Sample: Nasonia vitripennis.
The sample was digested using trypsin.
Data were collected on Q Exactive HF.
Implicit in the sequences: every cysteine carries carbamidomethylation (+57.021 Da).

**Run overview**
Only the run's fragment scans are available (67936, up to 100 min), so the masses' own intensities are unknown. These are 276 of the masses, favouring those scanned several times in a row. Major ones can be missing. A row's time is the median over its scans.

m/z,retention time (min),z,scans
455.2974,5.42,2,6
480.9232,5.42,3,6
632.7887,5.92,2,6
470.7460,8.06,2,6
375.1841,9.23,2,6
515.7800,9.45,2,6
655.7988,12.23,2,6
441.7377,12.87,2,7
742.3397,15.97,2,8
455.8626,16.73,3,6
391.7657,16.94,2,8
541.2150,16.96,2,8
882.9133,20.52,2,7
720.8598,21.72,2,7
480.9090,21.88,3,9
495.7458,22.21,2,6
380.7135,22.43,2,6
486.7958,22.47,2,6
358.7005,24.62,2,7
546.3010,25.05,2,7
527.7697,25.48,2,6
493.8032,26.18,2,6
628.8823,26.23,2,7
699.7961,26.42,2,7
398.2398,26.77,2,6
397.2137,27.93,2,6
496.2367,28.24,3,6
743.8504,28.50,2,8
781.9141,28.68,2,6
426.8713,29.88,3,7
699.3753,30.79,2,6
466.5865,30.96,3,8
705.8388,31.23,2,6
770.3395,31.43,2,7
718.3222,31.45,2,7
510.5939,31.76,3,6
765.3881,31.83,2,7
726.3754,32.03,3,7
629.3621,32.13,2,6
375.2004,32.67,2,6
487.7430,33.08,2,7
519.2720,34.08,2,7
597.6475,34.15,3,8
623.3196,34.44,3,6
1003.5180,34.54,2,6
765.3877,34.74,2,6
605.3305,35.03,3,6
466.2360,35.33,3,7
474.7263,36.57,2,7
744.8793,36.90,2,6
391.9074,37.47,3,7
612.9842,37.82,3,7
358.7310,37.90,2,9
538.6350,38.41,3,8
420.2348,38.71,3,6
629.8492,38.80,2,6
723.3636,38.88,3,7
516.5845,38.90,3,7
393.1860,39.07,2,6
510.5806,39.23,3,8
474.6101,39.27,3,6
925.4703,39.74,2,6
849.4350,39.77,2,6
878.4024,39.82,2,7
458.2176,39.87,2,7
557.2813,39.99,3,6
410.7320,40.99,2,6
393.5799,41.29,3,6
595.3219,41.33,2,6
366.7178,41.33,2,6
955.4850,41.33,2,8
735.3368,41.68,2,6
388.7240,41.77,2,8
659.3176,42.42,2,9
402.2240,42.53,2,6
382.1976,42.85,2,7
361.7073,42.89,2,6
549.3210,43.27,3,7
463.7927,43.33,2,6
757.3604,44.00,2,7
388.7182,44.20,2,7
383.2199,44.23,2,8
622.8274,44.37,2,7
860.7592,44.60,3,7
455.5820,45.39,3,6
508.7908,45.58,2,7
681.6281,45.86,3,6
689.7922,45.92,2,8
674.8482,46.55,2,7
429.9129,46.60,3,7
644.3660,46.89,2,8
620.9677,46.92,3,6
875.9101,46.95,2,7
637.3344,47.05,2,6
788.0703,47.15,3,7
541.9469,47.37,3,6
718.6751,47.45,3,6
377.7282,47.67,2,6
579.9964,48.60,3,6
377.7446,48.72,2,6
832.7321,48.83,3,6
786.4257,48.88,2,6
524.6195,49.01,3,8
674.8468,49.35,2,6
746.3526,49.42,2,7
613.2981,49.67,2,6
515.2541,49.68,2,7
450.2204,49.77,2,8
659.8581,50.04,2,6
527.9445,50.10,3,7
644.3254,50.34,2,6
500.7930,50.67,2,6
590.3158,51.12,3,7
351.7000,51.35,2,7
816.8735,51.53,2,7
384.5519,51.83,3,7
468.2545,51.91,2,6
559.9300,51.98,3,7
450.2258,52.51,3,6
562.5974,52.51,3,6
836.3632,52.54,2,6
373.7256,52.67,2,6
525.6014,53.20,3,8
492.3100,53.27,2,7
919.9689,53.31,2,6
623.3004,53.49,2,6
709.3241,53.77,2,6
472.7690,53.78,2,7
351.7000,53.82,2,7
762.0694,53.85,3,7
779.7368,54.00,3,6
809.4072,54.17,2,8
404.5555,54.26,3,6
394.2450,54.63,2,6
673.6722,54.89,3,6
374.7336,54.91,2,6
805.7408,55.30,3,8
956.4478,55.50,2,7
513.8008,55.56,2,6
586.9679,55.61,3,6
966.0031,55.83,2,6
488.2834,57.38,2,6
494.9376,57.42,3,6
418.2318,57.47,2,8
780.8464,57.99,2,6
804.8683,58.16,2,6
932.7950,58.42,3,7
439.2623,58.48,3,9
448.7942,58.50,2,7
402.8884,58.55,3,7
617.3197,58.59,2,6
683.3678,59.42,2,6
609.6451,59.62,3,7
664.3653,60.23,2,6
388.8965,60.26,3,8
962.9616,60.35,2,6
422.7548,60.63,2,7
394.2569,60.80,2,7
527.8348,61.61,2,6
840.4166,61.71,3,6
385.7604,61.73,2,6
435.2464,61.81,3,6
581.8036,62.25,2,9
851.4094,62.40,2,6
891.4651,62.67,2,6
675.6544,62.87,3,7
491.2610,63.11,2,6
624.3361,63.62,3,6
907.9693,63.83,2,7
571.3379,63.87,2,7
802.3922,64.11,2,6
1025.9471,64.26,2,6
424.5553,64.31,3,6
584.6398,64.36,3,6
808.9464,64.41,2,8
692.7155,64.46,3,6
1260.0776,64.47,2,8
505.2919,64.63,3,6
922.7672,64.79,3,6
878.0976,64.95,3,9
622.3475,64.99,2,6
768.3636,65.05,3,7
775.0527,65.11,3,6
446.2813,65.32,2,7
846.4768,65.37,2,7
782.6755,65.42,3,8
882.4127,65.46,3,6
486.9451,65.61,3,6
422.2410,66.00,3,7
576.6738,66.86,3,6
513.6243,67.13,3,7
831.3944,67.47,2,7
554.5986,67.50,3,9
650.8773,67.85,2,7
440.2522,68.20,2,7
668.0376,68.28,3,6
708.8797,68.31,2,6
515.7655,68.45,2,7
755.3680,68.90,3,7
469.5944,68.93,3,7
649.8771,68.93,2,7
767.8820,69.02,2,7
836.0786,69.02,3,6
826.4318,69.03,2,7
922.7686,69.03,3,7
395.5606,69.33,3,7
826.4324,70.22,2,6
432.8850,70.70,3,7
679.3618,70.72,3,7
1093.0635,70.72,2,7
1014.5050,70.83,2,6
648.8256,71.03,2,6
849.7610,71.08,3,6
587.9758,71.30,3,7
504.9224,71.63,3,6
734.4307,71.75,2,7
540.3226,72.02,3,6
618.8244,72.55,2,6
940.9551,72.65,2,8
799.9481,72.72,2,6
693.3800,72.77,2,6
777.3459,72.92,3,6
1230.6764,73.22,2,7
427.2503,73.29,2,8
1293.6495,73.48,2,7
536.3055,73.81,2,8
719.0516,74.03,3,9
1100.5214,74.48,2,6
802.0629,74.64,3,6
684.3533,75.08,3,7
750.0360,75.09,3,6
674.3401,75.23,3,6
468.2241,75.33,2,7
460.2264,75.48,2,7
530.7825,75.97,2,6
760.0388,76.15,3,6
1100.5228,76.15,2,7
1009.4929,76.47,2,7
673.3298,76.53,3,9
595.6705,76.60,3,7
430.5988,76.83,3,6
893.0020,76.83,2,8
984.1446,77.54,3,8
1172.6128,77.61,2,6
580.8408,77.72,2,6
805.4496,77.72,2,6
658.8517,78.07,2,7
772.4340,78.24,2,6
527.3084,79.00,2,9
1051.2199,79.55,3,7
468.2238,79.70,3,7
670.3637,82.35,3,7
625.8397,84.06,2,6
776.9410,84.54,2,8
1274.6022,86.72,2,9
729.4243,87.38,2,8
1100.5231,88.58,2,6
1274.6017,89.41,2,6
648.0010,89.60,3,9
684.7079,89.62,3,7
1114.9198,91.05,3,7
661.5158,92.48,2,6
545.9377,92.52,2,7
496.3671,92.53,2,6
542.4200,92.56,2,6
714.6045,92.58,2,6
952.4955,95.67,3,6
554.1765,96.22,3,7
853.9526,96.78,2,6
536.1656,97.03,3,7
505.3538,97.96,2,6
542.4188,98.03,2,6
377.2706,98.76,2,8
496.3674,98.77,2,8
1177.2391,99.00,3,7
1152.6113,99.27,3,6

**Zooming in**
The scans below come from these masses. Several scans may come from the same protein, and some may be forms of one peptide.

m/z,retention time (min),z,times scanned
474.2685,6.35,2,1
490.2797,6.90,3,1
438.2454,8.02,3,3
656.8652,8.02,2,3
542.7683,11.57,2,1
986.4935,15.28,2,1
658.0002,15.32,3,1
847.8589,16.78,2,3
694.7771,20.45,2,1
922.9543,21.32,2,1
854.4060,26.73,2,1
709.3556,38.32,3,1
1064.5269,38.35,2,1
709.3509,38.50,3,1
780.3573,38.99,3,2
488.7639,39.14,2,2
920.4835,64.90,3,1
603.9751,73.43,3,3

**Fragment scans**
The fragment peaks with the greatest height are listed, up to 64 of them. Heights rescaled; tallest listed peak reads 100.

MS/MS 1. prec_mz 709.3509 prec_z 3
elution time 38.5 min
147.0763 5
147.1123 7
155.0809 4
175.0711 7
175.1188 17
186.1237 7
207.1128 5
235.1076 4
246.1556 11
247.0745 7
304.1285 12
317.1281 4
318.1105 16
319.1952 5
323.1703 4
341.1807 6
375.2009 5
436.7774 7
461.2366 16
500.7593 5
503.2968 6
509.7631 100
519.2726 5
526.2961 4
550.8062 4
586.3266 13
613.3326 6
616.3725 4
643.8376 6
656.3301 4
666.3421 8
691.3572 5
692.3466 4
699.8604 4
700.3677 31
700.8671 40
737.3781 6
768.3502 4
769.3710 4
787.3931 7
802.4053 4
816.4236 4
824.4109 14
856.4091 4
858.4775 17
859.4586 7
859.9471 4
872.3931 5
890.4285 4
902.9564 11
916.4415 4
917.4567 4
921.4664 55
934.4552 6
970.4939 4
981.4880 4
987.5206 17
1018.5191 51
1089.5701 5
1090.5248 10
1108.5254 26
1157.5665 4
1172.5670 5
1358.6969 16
Peak labels:
mz,ion
147.08,a2
147.11,y1
175.07,b2
186.12,internal-GK
207.11,internal-SF-CO
235.11,internal-SF
304.13,b3-H2O
319.20,y3
341.18,internal-PATA
461.24,y9 2+
500.76,y10-H2O 2+
509.76,y10 2+
519.27,y5
666.34,y6
737.38,y7
768.35,b8
824.41,y8
902.96,y19 2+
921.47,y9
1018.52,y10
1090.52,b12-H2O
1108.53,b12
1358.70,y14
Suggested sequence: SSFSSSGKPATAPPSAFAETAK (confidence 0.99)

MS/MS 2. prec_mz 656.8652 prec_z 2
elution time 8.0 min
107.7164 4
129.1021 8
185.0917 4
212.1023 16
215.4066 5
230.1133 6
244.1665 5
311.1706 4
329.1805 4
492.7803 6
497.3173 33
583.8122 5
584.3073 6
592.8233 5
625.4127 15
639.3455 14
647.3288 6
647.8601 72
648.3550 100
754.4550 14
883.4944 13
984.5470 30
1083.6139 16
Peak labels:
mz,ion
129.10,y1-H2O
212.10,b2-H2O
230.11,b2
244.17,y2
311.17,b3-H2O
329.18,b3
492.78,y8 2+
497.32,y4
583.81,b10 2+
625.41,y5
647.86,prec-H2O 2+
648.36,prec-NH3 2+
754.46,y6
883.49,y7
984.55,y8
1083.61,y9
Suggested sequence: QTVTEEKPRPK (confidence 0.99)

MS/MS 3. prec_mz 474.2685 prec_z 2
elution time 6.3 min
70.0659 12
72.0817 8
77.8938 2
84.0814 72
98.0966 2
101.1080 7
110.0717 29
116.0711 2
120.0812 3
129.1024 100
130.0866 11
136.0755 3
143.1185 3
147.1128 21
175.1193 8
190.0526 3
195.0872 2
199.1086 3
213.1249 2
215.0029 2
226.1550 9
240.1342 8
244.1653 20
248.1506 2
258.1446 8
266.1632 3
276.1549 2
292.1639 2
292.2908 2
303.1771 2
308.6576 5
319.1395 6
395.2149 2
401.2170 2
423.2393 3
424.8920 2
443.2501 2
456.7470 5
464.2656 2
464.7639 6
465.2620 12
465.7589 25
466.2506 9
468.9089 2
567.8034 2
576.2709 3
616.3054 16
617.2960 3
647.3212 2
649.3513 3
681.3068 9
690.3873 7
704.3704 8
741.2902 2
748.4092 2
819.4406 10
Peak labels:
mz,ion
70.07,imm. P
84.08,imm. K-NH3
101.11,a1
120.08,imm. F
129.10,y1-H2O
130.09,y1-NH3
147.11,y1
226.16,y2-H2O
240.13,b2-H2O
244.17,y2
258.14,b2
319.14,internal-NGF
401.22,b7 2+
465.26,prec-H2O 2+
465.76,prec-NH3 2+
576.27,b5
690.39,y6
704.37,b6
819.44,y7
Suggested sequence: KENGFKPK (confidence 0.99)

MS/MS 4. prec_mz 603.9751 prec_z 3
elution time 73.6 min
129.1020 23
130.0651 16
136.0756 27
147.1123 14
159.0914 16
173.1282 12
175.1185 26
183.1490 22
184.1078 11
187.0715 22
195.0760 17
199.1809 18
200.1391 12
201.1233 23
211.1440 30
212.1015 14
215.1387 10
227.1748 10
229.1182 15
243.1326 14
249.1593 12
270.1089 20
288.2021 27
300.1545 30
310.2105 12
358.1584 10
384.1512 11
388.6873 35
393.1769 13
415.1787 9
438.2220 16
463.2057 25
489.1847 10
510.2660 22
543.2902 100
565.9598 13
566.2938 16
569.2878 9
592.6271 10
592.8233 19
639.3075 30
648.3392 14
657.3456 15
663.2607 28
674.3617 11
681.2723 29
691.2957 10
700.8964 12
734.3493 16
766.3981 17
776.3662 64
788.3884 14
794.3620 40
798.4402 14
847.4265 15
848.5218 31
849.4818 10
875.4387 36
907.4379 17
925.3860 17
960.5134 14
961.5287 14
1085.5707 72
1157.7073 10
Peak labels:
mz,ion
175.12,y1
184.11,a2
195.08,b2-NH3
212.10,b2
270.11,internal-PGD
310.21,internal-VPI
358.16,internal-DIE
384.15,b4
388.69,y6 2+
415.18,internal-GDIE
438.22,y7 2+
510.27,y4
543.29,y9 2+
565.96,y15 3+
566.29,y15 3+ 13C
592.82,y10 2+
639.31,y5
648.34,y11-H2O 2+
657.35,y11 2+
776.37,y6
875.44,y7
1085.57,y9
Suggested sequence: NPGDIEVPIVHEFTSR (confidence 0.99)

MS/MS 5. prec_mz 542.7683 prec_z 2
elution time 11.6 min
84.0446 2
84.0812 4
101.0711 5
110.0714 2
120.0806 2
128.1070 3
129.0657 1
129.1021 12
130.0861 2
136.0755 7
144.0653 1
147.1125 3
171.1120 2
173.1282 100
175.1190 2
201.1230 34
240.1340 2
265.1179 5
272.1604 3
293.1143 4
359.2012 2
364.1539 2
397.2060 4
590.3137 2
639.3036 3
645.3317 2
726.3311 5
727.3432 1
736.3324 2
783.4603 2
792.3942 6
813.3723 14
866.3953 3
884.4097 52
Peak labels:
mz,ion
84.04,imm. Q-NH3
84.08,imm. K-NH3
101.07,imm. Q
129.10,y1-H2O
130.09,y1-NH3
136.08,imm. Y
147.11,y1
171.11,internal-VA
173.13,a2
201.12,b2
272.16,b3
397.21,y3
639.30,y5
813.37,y7
866.40,y8-H2O
884.41,y8
Suggested sequence: TVASSNQSYK (confidence 0.99)

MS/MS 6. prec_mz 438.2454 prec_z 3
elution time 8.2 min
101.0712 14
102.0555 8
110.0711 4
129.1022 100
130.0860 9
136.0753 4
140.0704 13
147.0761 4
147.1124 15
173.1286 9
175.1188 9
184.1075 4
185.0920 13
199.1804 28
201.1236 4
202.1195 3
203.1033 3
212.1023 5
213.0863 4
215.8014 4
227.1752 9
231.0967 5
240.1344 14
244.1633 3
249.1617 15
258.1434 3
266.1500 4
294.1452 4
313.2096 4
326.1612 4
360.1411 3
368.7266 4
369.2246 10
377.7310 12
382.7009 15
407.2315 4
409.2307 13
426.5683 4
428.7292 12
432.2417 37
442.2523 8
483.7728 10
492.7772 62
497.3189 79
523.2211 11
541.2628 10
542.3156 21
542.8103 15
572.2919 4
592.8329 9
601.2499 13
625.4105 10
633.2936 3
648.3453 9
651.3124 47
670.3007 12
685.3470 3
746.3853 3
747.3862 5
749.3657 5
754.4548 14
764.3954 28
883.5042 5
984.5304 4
The same neutral mass as scan 2, in a different charge state and at about the same time. The peaks in common include scan 2's y2, y4, y5, y6, y7, y8 and y8 2+.
Peak labels:
mz,ion
101.07,a1
102.06,imm. E
129.10,y1-H2O
130.09,y1-NH3
147.11,y1
173.13,internal-TV-CO
201.12,internal-TV
202.12,a2
203.10,internal-TE-CO
212.10,b2-H2O
213.09,b2-NH3
231.10,internal-TE
240.13,internal-EK-H2O
244.16,y2
249.16,y4 2+
258.14,internal-EK
313.21,y5 2+
360.14,internal-TEE
368.73,y6-H2O 2+
377.73,y6 2+
432.24,prec-H2O 3+
442.25,y7 2+
483.77,y8-H2O 2+
492.78,y8 2+
497.32,y4
541.26,b5-H2O
542.32,y9 2+
592.83,y10 2+
625.41,y5
670.30,b6-H2O
754.45,y6
883.50,y7
984.53,y8
Suggested sequence: QTVTEEKPRPK (confidence 0.99)

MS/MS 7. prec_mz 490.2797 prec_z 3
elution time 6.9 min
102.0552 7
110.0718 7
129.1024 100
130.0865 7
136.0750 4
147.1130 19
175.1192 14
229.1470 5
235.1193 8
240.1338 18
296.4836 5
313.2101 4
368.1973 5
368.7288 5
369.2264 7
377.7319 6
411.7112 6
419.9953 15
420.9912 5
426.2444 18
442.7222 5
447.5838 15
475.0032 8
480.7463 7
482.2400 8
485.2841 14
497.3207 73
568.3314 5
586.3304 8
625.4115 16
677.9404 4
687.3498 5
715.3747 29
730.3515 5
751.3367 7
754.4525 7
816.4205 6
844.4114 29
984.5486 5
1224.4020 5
Relative to scan 2, this peptide measures about 156.10 Da heavier. Recurring here: that scan's y4, y5, y6 and y8. Shifted by that mass: scan 2's b3 to 485.28 (b4 here).
Peak labels:
mz,ion
102.06,imm. E
129.10,y1-H2O
130.09,y1-NH3
147.11,y1
313.21,y5 2+
368.20,b3-H2O
368.73,y6-H2O 2+
377.73,y6 2+
485.28,b4
497.32,y4
586.33,b5
625.41,y5
715.37,b6
754.45,y6
816.42,a7
844.41,b7
984.55,y8
Suggested sequence: RQTVTEEKPRPK (confidence 0.99)

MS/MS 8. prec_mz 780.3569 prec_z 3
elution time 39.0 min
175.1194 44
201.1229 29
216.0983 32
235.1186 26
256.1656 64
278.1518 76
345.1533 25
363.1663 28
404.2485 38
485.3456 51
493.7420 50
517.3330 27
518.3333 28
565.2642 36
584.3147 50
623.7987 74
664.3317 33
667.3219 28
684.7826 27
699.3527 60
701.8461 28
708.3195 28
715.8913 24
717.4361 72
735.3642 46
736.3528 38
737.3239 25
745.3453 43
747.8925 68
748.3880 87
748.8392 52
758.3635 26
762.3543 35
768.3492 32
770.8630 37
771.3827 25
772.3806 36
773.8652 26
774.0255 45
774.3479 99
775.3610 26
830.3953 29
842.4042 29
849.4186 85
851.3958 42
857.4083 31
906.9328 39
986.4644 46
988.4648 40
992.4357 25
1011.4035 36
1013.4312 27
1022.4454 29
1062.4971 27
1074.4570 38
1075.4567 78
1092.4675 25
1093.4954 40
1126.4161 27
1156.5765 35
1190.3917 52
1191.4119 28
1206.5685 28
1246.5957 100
Peak labels:
mz,ion
216.10,b2
278.15,y2
345.15,b3-H2O
363.17,b3
493.74,y9 2+
565.26,y5
623.80,y11 2+
664.33,y6
701.85,y13 2+
735.36,y7
736.35,y14-H2O 2+
745.35,y14 2+
774.03,prec-H2O 3+
774.35,prec-NH3 3+
842.40,y16 2+
849.42,y8
906.93,y17 2+
986.46,y9
988.46,y18 2+
1022.45,b19-NH3 2+
1074.46,b10-H2O
1075.46,b10-NH3
1092.47,b10
1246.60,y11
Suggested sequence: QSFYEGHSGVPYHNAVGTEMK as its M+1 isotope (confidence 0.99)

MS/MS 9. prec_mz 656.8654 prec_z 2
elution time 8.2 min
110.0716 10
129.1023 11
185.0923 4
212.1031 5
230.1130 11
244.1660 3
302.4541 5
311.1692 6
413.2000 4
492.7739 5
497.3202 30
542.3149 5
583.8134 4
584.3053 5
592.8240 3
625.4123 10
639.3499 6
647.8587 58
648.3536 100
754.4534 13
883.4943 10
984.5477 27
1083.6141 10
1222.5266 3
Same precursor as scan 2 and at about the same time. Recurring here: that scan's y2, y4, y5, y6, y7, y8, y8 2+ and y9.
Peak labels:
mz,ion
129.10,y1-H2O
212.10,b2-H2O
230.11,b2
244.17,y2
311.17,b3-H2O
413.20,b4-NH3
492.77,y8 2+
497.32,y4
542.31,y9 2+
583.81,b10 2+
592.82,y10 2+
625.41,y5
647.86,prec-H2O 2+
648.35,prec-NH3 2+
754.45,y6
883.49,y7
984.55,y8
1083.61,y9
Suggested sequence: QTVTEEKPRPK (confidence 0.99)

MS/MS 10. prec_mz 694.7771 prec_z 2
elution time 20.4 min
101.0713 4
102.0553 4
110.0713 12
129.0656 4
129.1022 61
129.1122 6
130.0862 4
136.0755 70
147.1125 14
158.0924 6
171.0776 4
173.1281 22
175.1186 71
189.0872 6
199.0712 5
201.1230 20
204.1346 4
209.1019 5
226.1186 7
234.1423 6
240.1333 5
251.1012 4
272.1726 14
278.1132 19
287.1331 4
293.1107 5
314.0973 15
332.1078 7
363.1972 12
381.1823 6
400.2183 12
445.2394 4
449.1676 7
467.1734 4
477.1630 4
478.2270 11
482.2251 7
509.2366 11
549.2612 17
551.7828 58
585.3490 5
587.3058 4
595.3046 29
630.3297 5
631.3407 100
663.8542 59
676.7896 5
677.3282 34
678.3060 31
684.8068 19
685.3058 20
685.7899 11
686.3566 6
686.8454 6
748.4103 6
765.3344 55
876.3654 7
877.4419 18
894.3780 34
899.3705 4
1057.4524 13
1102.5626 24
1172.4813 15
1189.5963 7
Peak labels:
mz,ion
102.06,a1
129.11,imm. R
136.08,imm. Y
158.09,y1-NH3
175.12,y1
189.09,a2
199.07,b2-H2O
314.10,b3-H2O
332.11,b3
363.20,y3
477.16,b4-H2O
478.23,y4
549.26,y5
678.31,y6
765.33,y7
876.37,y8-H2O
894.38,y8
1057.45,y9
1172.48,y10
Suggested sequence: ESDYESEADTSR (confidence 0.99)
Probable second peptide in the scan: SISPQEYQGKPR, 2+, precursor 695.36. Ions: b2 201.12, y2 272.17, y5 585.35, y6 748.41, y9 1102.56, y10 1189.60

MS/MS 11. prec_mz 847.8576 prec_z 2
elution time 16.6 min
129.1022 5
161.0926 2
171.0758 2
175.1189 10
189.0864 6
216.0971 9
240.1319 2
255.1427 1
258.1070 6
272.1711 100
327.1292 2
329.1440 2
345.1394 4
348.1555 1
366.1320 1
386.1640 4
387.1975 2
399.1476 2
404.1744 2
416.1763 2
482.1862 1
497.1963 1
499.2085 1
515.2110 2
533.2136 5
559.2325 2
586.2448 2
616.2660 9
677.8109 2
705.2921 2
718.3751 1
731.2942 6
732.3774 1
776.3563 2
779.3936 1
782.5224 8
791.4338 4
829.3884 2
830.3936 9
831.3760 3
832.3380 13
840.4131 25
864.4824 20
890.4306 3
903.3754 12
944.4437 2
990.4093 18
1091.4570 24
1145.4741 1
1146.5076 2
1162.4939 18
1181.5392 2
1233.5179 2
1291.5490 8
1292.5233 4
Peak labels:
mz,ion
161.09,a2
171.08,b2-H2O
175.12,y1
189.09,b2
216.10,internal-SQ
255.14,y2-NH3
258.11,b3-H2O
272.17,y2
327.13,internal-SQE-H2O
329.14,internal-QEA
345.14,internal-SQE
386.16,b4-H2O
387.20,y3
404.17,b4
416.18,internal-SQEA
515.21,b5-H2O
533.21,b5
586.24,b6-H2O
616.27,y6
731.29,y7
832.34,y8
903.38,y9
990.41,y10
1091.46,y11
1145.47,y12-NH3
1162.49,y12
Suggested sequence: STSQEATSATDGGDDPR (confidence 0.99)

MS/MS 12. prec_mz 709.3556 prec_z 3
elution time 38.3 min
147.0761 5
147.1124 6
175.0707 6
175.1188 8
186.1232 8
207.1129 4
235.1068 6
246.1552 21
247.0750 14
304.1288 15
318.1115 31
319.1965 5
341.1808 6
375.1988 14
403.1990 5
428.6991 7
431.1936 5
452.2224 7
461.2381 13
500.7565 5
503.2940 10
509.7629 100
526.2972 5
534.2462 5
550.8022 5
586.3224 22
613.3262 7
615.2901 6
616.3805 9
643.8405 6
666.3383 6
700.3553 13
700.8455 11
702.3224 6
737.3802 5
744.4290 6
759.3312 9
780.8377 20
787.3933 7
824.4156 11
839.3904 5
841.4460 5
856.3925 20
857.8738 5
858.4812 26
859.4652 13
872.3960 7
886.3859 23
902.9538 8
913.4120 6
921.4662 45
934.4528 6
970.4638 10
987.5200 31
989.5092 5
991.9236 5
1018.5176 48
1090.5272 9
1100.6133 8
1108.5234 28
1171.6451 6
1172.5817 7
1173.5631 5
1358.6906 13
The same precursor as scan 1 and at about the same time. Shared peaks include scan 1's y7, y8, y9, y9 2+, y10, y10 2+, y14 and y19 2+.
Peak labels:
mz,ion
147.08,a2
147.11,y1
175.07,b2
186.12,internal-GK
207.11,internal-SF-CO
235.11,internal-SF
304.13,b3-H2O
319.20,y3
341.18,internal-PATA
403.20,internal-PSAF
461.24,y9 2+
500.76,y10-H2O 2+
509.76,y10 2+
666.34,y6
737.38,y7
824.42,y8
902.95,y19 2+
921.47,y9
1018.52,y10
1108.52,b12
1172.58,y12-H2O
1358.69,y14
Suggested sequence: SSFSSSGKPATAPPSAFAETAK (confidence 0.90)

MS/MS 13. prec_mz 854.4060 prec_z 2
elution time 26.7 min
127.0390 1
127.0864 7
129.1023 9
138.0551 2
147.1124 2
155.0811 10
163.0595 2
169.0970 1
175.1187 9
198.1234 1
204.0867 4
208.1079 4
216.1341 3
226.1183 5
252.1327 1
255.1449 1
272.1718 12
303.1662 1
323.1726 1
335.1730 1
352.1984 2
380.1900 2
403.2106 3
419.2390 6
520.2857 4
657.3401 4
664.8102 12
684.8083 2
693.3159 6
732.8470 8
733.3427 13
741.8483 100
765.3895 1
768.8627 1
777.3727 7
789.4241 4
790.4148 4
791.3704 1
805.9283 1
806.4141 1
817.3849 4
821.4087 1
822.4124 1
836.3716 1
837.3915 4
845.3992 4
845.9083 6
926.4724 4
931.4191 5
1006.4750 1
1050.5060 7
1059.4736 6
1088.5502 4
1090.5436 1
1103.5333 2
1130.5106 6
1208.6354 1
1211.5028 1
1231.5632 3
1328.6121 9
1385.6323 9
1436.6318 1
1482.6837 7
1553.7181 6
Peak labels:
mz,ion
127.09,a2
155.08,b2
169.10,internal-PA
175.12,y1
198.12,a3
208.11,b3-H2O
226.12,b3
252.13,internal-PGP
255.14,y2-NH3
272.17,y2
323.17,b4
352.20,a5
380.19,b5
419.24,y3
520.29,y4
657.34,y5
664.81,y11 2+
684.81,y12-NH3 2+
693.32,y12 2+
732.85,y13-H2O 2+
733.34,y13-NH3 2+
741.85,y13 2+
768.86,y14-NH3 2+
777.37,y14 2+
817.38,y6
845.40,prec-H2O 2+
845.91,prec-H2O 2+ 13C
931.42,y7
1059.47,y8
1130.51,y9
1231.56,y10
1328.61,y11
1385.63,y12
1436.63,b14
1482.68,y13
1553.72,y14
Suggested sequence: GPAPGPTAQNCHTFPR (confidence 0.99)

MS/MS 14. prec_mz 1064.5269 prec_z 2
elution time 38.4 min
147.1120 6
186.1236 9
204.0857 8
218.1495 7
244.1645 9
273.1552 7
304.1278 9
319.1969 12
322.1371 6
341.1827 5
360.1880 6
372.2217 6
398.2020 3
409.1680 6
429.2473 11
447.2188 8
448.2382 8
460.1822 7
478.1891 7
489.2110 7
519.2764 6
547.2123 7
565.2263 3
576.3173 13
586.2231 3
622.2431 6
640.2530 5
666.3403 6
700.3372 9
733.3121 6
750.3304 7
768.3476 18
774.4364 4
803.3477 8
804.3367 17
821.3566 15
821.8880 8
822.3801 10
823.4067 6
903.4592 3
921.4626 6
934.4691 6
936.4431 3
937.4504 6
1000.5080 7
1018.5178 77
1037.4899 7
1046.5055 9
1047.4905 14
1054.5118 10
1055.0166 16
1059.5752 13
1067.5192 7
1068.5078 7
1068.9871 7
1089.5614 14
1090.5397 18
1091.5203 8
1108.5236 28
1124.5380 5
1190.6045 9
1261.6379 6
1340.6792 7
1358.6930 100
Peak labels:
mz,ion
147.11,y1
186.12,internal-GK
218.15,y2
273.16,internal-SGK
304.13,b3-H2O
319.20,y3
322.14,b3
341.18,internal-PATA
360.19,internal-SSGK
409.17,b4
448.24,y4
478.19,b5-H2O
519.28,y5
565.23,b6-H2O
622.24,b7-H2O
640.25,b7
666.34,y6
750.33,b8-H2O
768.35,b8
903.46,y9-H2O
921.46,y9
936.44,b10
937.45,b10 13C
1000.51,y10-H2O
1018.52,y10
1037.49,b11
1054.51,prec-H2O 2+
1055.02,prec-NH3 2+
1089.56,y11
1108.52,b12
1190.60,y12
1261.64,y13
1340.68,y14-H2O
1358.69,y14
Suggested sequence: SSFSSSGKPATAPPSAFAETAK as its M+2 isotope (confidence 0.99)

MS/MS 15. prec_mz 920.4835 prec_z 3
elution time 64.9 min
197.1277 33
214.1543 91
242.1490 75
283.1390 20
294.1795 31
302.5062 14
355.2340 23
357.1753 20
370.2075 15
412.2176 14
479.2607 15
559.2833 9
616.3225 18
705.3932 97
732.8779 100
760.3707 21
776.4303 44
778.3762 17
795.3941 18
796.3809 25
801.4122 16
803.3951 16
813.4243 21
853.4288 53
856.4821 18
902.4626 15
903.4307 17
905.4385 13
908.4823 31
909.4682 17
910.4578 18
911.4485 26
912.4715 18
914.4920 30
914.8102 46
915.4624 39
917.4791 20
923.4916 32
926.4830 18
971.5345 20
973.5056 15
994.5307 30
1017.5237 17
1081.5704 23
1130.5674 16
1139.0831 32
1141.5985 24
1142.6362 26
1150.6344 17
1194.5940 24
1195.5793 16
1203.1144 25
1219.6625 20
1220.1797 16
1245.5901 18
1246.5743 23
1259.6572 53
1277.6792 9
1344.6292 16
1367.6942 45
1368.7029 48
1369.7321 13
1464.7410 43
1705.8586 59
Peak labels:
mz,ion
214.15,a2
242.15,b2
294.18,y2
355.23,b3
357.18,internal-IQD
370.21,internal-KPGS
412.22,internal-PGKE
559.28,internal-PGKEF
705.39,y6
732.88,y13 2+
776.43,y7
795.39,b7-H2O
796.38,b7-NH3
801.41,b15-NH3 2+
853.43,y16 2+
908.48,b8-H2O
909.47,b8-NH3
910.46,b17-NH3 2+
914.49,prec-H2O 3+
914.81,prec-NH3 3+
917.48,y17 2+
923.49,y8
926.48,b8
994.53,y9
1017.52,y19 2+
1081.57,y20 2+
1130.57,y21-NH3 2+
1139.08,y21 2+
1141.60,y10
1194.59,y22-NH3 2+
1203.11,y22 2+
1259.66,y23 2+
1277.68,b12-H2O
1367.69,y12
1368.70,y12 13C
1464.74,y13
1705.86,y16
Suggested sequence: QIIQDQSLKPGSPPEFAFAPGKEFK (confidence 0.99)

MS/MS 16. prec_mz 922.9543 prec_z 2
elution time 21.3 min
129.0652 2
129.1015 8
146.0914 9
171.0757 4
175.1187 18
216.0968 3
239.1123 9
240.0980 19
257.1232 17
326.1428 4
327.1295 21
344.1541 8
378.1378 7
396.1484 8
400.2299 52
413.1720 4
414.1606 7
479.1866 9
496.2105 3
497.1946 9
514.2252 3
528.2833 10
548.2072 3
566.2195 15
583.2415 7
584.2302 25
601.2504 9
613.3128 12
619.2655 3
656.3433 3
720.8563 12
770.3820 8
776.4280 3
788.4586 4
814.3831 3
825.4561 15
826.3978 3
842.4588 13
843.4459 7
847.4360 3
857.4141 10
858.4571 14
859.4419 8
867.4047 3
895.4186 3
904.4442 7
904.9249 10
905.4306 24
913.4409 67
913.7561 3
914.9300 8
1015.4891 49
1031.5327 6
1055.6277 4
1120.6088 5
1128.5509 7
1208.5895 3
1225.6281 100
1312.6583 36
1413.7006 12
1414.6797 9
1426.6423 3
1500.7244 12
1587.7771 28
Peak labels:
mz,ion
175.12,y1
216.10,internal-QS
239.11,b2-H2O
240.10,b2-NH3
257.12,b2
326.14,b3-H2O
327.13,b3-NH3
344.15,b3
400.23,y3
413.17,b4-H2O
414.16,b4-NH3
514.23,b5-H2O
528.28,y4
601.25,b6-H2O
613.31,y11 2+
619.27,b6
656.34,y5
770.38,y6
857.41,y7
913.44,prec-H2O 2+
1015.49,y9
1128.55,y10
1208.59,y11-NH3
1225.63,y11
1312.66,y12
1413.70,y13
1426.64,b14-H2O
1500.72,y14
1587.78,y15
Suggested sequence: QQSSTSPITGSNQQPQR as its M+1 isotope (confidence 0.99)

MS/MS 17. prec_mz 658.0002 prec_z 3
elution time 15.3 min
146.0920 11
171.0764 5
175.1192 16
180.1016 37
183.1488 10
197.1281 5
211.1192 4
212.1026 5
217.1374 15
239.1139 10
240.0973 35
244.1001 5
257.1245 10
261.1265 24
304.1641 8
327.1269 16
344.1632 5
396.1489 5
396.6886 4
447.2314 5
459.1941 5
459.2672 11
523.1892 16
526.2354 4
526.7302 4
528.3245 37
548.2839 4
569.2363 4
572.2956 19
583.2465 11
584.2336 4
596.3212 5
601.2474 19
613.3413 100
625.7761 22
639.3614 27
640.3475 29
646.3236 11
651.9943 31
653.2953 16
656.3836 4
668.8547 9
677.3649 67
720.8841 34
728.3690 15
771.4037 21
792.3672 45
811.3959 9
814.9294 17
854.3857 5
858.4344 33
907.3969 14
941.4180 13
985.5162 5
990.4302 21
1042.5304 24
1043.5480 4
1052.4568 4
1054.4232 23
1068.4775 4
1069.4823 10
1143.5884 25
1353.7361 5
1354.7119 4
Peak labels:
mz,ion
239.11,b2-H2O
240.10,b2-NH3
257.12,b2
327.13,b3-NH3
528.32,y4
572.30,y10 2+
639.36,y5-NH3
651.99,prec-H2O 3+
656.38,y5
668.85,y12-NH3 2+
677.36,y12 2+
720.88,y13 2+
771.40,y14 2+
811.40,b8-H2O
814.93,y15 2+
858.43,y16 2+
985.52,y8
1042.53,y9
1143.59,y10
1353.74,y12
Suggested sequence: QQSSTSPITGSNQQPQRK (confidence 0.99)

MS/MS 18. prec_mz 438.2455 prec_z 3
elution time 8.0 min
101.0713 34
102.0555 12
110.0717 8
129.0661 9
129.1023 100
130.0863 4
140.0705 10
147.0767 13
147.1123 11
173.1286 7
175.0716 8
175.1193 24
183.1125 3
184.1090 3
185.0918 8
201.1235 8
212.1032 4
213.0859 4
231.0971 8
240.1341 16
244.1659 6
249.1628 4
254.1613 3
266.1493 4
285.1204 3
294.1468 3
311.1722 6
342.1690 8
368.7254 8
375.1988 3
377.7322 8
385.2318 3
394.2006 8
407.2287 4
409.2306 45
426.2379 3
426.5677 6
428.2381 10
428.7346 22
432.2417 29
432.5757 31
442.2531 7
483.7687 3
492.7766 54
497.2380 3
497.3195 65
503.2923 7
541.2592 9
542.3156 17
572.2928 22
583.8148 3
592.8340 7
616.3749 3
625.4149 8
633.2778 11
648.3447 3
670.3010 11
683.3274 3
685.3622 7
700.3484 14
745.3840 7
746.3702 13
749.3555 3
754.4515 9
The same precursor as scan 6 and at about the same time. The peaks in common include scan 6's y4 2+, y5, y6, y6 2+, y7 2+, y8 2+, y9 2+ and y10 2+.
Peak labels:
mz,ion
101.07,a1
102.06,imm. E
129.10,y1-H2O
130.09,y1-NH3
147.11,y1
173.13,internal-TV-CO
183.11,internal-TV-H2O
201.12,internal-TV
212.10,b2-H2O
213.09,b2-NH3
231.10,internal-TE
244.17,y2
249.16,y4 2+
254.16,internal-PR
311.17,b3-H2O
368.73,y6-H2O 2+
377.73,y6 2+
432.24,prec-H2O 3+
432.58,prec-NH3 3+
442.25,y7 2+
483.77,y8-H2O 2+
492.78,y8 2+
497.32,y4
541.26,b5-H2O
542.32,y9 2+
583.81,b10 2+
592.83,y10 2+
625.41,y5
670.30,b6-H2O
754.45,y6
Suggested sequence: QTVTEEKPRPK (confidence 0.99)

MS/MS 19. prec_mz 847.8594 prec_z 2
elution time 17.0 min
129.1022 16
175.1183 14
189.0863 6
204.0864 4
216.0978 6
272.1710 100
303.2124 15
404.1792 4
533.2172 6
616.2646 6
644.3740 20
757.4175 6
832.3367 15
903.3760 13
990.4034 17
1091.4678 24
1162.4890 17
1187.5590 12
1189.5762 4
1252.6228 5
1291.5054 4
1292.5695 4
The same precursor as scan 11 and at about the same time. Recurring here: scan 11's y1, y2, y6, y8, y9, y10, y11 and y12.
Peak labels:
mz,ion
175.12,y1
189.09,b2
216.10,internal-SQ
272.17,y2
404.18,b4
533.22,b5
616.26,y6
832.34,y8
903.38,y9
990.40,y10
1091.47,y11
1162.49,y12
Suggested sequence: STSQEATSATDGGDDPR (confidence 0.99)

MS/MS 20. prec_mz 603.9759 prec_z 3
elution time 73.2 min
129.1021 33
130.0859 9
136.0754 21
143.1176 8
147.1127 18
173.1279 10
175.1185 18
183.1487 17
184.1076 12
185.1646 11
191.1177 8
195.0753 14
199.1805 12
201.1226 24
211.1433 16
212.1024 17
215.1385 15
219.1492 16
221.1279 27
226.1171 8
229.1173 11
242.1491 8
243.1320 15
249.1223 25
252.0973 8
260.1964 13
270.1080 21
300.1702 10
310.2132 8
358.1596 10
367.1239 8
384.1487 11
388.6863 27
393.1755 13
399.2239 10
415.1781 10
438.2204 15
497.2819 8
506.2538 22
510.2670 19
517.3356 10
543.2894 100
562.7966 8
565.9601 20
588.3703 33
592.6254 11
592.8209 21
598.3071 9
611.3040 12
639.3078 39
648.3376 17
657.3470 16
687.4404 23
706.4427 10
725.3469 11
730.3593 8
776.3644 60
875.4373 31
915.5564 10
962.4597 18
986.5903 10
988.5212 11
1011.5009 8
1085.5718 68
Same precursor as scan 4 and at about the same time. Shared peaks include that scan's y6 2+, y7, y7 2+, y9, y9 2+, y10 2+, y11 2+ and y15 3+.
Peak labels:
mz,ion
175.12,y1
183.15,internal-PI-CO
184.11,a2
195.08,b2-NH3
201.12,internal-DI-CO
211.14,internal-PI
212.10,b2
215.14,internal-IE-CO
221.13,internal-FT-CO
229.12,internal-DI
243.13,internal-IE
249.12,internal-FT
252.10,b3-NH3
270.11,internal-PGD
310.21,internal-VPI
358.16,internal-DIE
367.12,b4-NH3
384.15,b4
388.69,y6 2+
415.18,internal-GDIE
438.22,y7 2+
510.27,y4
543.29,y9 2+
565.96,y15 3+
592.82,y10 2+
598.31,prec-NH3 3+
611.30,internal-PGDIEV
639.31,y5
648.34,y11-H2O 2+
657.35,y11 2+
725.35,b7
776.36,y6
875.44,y7
988.52,y8
1085.57,y9
Suggested sequence: NPGDIEVPIVHEFTSR (confidence 0.99)

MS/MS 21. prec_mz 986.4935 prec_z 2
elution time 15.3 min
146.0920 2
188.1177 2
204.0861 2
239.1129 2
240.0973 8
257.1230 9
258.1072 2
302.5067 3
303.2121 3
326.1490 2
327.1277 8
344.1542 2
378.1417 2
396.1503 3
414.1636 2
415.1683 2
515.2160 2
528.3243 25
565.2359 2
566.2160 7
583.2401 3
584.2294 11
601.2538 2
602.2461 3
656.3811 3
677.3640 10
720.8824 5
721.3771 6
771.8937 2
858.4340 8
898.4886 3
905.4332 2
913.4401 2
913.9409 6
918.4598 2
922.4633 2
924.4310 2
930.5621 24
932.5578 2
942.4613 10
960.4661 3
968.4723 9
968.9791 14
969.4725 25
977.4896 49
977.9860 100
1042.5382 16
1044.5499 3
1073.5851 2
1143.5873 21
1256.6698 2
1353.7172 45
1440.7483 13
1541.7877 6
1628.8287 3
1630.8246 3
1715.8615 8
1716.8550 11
The same neutral mass as scan 17, in a different charge state and at about the same time. Shared peaks include scan 17's y4, y5, y9, y10, y12, y12 2+, y13 2+ and y16 2+.
Peak labels:
mz,ion
239.11,b2-H2O
240.10,b2-NH3
257.12,b2
303.21,y2
326.15,b3-H2O
327.13,b3-NH3
344.15,b3
414.16,b4-NH3
528.32,y4
601.25,b6-H2O
602.25,b6-NH3
656.38,y5
677.36,y12 2+
720.88,y13 2+
858.43,y16 2+
898.49,y7
913.44,b17 2+
913.94,y17-NH3 2+
922.46,y17 2+
977.49,prec-H2O 2+
977.99,prec-NH3 2+
1042.54,y9
1143.59,y10
1256.67,y11
1353.72,y12
1440.75,y13
1541.79,y14
1628.83,y15
1715.86,y16
1716.86,y16 13C
Suggested sequence: QQSSTSPITGSNQQPQRK (confidence 0.99)

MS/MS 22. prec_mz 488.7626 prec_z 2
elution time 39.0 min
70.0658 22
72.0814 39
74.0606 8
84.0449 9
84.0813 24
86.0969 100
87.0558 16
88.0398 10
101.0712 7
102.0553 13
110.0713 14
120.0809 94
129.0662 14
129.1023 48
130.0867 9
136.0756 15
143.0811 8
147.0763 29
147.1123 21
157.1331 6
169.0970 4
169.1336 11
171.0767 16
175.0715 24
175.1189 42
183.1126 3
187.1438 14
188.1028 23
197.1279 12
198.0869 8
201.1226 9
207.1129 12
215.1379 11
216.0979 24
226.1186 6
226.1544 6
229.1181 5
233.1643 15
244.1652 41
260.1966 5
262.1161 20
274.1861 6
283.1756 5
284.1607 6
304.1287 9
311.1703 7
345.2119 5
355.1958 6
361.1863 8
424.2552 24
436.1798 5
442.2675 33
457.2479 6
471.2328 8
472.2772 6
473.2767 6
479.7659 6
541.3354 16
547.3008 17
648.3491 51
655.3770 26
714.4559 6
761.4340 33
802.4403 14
Peak labels:
mz,ion
70.07,imm. P
72.08,imm. V
74.06,imm. T
84.08,imm. K-NH3
87.06,imm. N
120.08,imm. F
129.10,y1-H2O
130.09,y1-NH3
147.08,a2
147.11,y1
175.07,b2
226.15,y2-H2O
244.17,y2
304.13,b3-H2O
311.17,internal-NVP
345.21,y3
361.19,internal-FNV
424.26,y4-H2O
436.18,b4
442.27,y4
541.34,y5
655.38,y6
802.44,y7
Suggested sequence: SSFNVPTPK (confidence 0.90)

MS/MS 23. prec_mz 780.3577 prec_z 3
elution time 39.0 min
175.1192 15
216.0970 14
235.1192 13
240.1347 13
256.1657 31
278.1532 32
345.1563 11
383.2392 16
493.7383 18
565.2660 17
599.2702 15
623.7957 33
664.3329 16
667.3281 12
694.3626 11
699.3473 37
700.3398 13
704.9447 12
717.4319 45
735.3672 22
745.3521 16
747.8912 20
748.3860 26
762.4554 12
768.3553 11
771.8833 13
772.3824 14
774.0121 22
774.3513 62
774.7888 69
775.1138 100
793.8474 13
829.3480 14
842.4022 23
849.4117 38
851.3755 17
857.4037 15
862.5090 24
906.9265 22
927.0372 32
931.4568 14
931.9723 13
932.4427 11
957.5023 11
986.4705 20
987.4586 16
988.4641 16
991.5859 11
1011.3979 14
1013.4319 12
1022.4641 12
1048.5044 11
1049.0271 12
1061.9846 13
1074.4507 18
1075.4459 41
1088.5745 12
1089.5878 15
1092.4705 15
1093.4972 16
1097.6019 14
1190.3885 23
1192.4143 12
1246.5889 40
Peak labels:
mz,ion
216.10,b2
278.15,y2
345.16,b3-H2O
493.74,y9 2+
565.27,y5
623.80,y11 2+
664.33,y6
735.37,y7
745.35,y14 2+
774.01,prec-H2O 3+
774.35,prec-NH3 3+
829.35,b15-NH3 2+
842.40,y16 2+
849.41,y8
906.93,y17 2+
986.47,y9
1061.98,y19 2+
1074.45,b10-H2O
1075.45,b10-NH3
1092.47,b10
1246.59,y11
Suggested sequence: QSFYEGHSGVPYHNAVGTEMK as its M+1 isotope (confidence 0.99)

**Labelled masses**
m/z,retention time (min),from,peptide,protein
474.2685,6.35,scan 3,KENGFKPK,Ig-like domain-containing protein (A0A7M7QQW0)
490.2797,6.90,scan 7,RQTVTEEKPRPK,Ig-like domain-containing protein (A0A7M7QQW0)
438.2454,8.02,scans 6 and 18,QTVTEEKPRPK,Ig-like domain-containing protein (A0A7M7QQW0)
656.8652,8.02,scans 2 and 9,QTVTEEKPRPK,Ig-like domain-containing protein (A0A7M7QQW0)
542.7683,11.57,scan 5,TVASSNQSYK,Ig-like domain-containing protein (A0A7M7QQW0)
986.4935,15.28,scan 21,QQSSTSPITGSNQQPQRK,Ig-like domain-containing protein (A0A7M7QQW0)
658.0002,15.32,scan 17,QQSSTSPITGSNQQPQRK,Ig-like domain-containing protein (A0A7M7QQW0)
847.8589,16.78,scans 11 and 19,STSQEATSATDGGDDPR,Ig-like domain-containing protein (A0A7M7QQW0)
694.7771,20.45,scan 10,ESDYESEADTSR,Ig-like domain-containing protein (A0A7M7QQW0)
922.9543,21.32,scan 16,QQSSTSPITGSNQQPQR as its M+1 isotope,Ig-like domain-containing protein (A0A7M7QQW0)
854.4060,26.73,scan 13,GPAPGPTAQNCHTFPR,Ig-like domain-containing protein (A0A7M7QQW0)
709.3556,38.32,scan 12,SSFSSSGKPATAPPSAFAETAK,Ig-like domain-containing protein (A0A7M7QQW0)
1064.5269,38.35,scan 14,SSFSSSGKPATAPPSAFAETAK as its M+2 isotope,Ig-like domain-containing protein (A0A7M7QQW0)
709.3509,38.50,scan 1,SSFSSSGKPATAPPSAFAETAK,Ig-like domain-containing protein (A0A7M7QQW0)
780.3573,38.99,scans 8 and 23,QSFYEGHSGVPYHNAVGTEMK as its M+1 isotope,Ig-like domain-containing protein (A0A7M7QQW0)
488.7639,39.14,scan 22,SSFNVPTPK,Ig-like domain-containing protein (A0A7M7QQW0)
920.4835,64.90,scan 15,QIIQDQSLKPGSPPEFAFAPGKEFK,Ig-like domain-containing protein (A0A7M7QQW0)
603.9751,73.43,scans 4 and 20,NPGDIEVPIVHEFTSR,Ig-like domain-containing protein (A0A7M7QQW0)

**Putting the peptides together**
- Scans 1, 2, 3, 4, 5, 6, 7, 8, 9, 10, 11, 12, 13, 14, 15, 16, 17, 18, 19, 20, 21, 22 and 23: 14 peptides of Ig-like domain-containing protein (A0A7M7QQW0). These scans cover residues 4307-4328, 4334-4345, 4363-4383, 4417-4443, 4452-4463, 4521-4545, 4589-4605, 4649-4658 and 4662-4701 of its 4914 residues.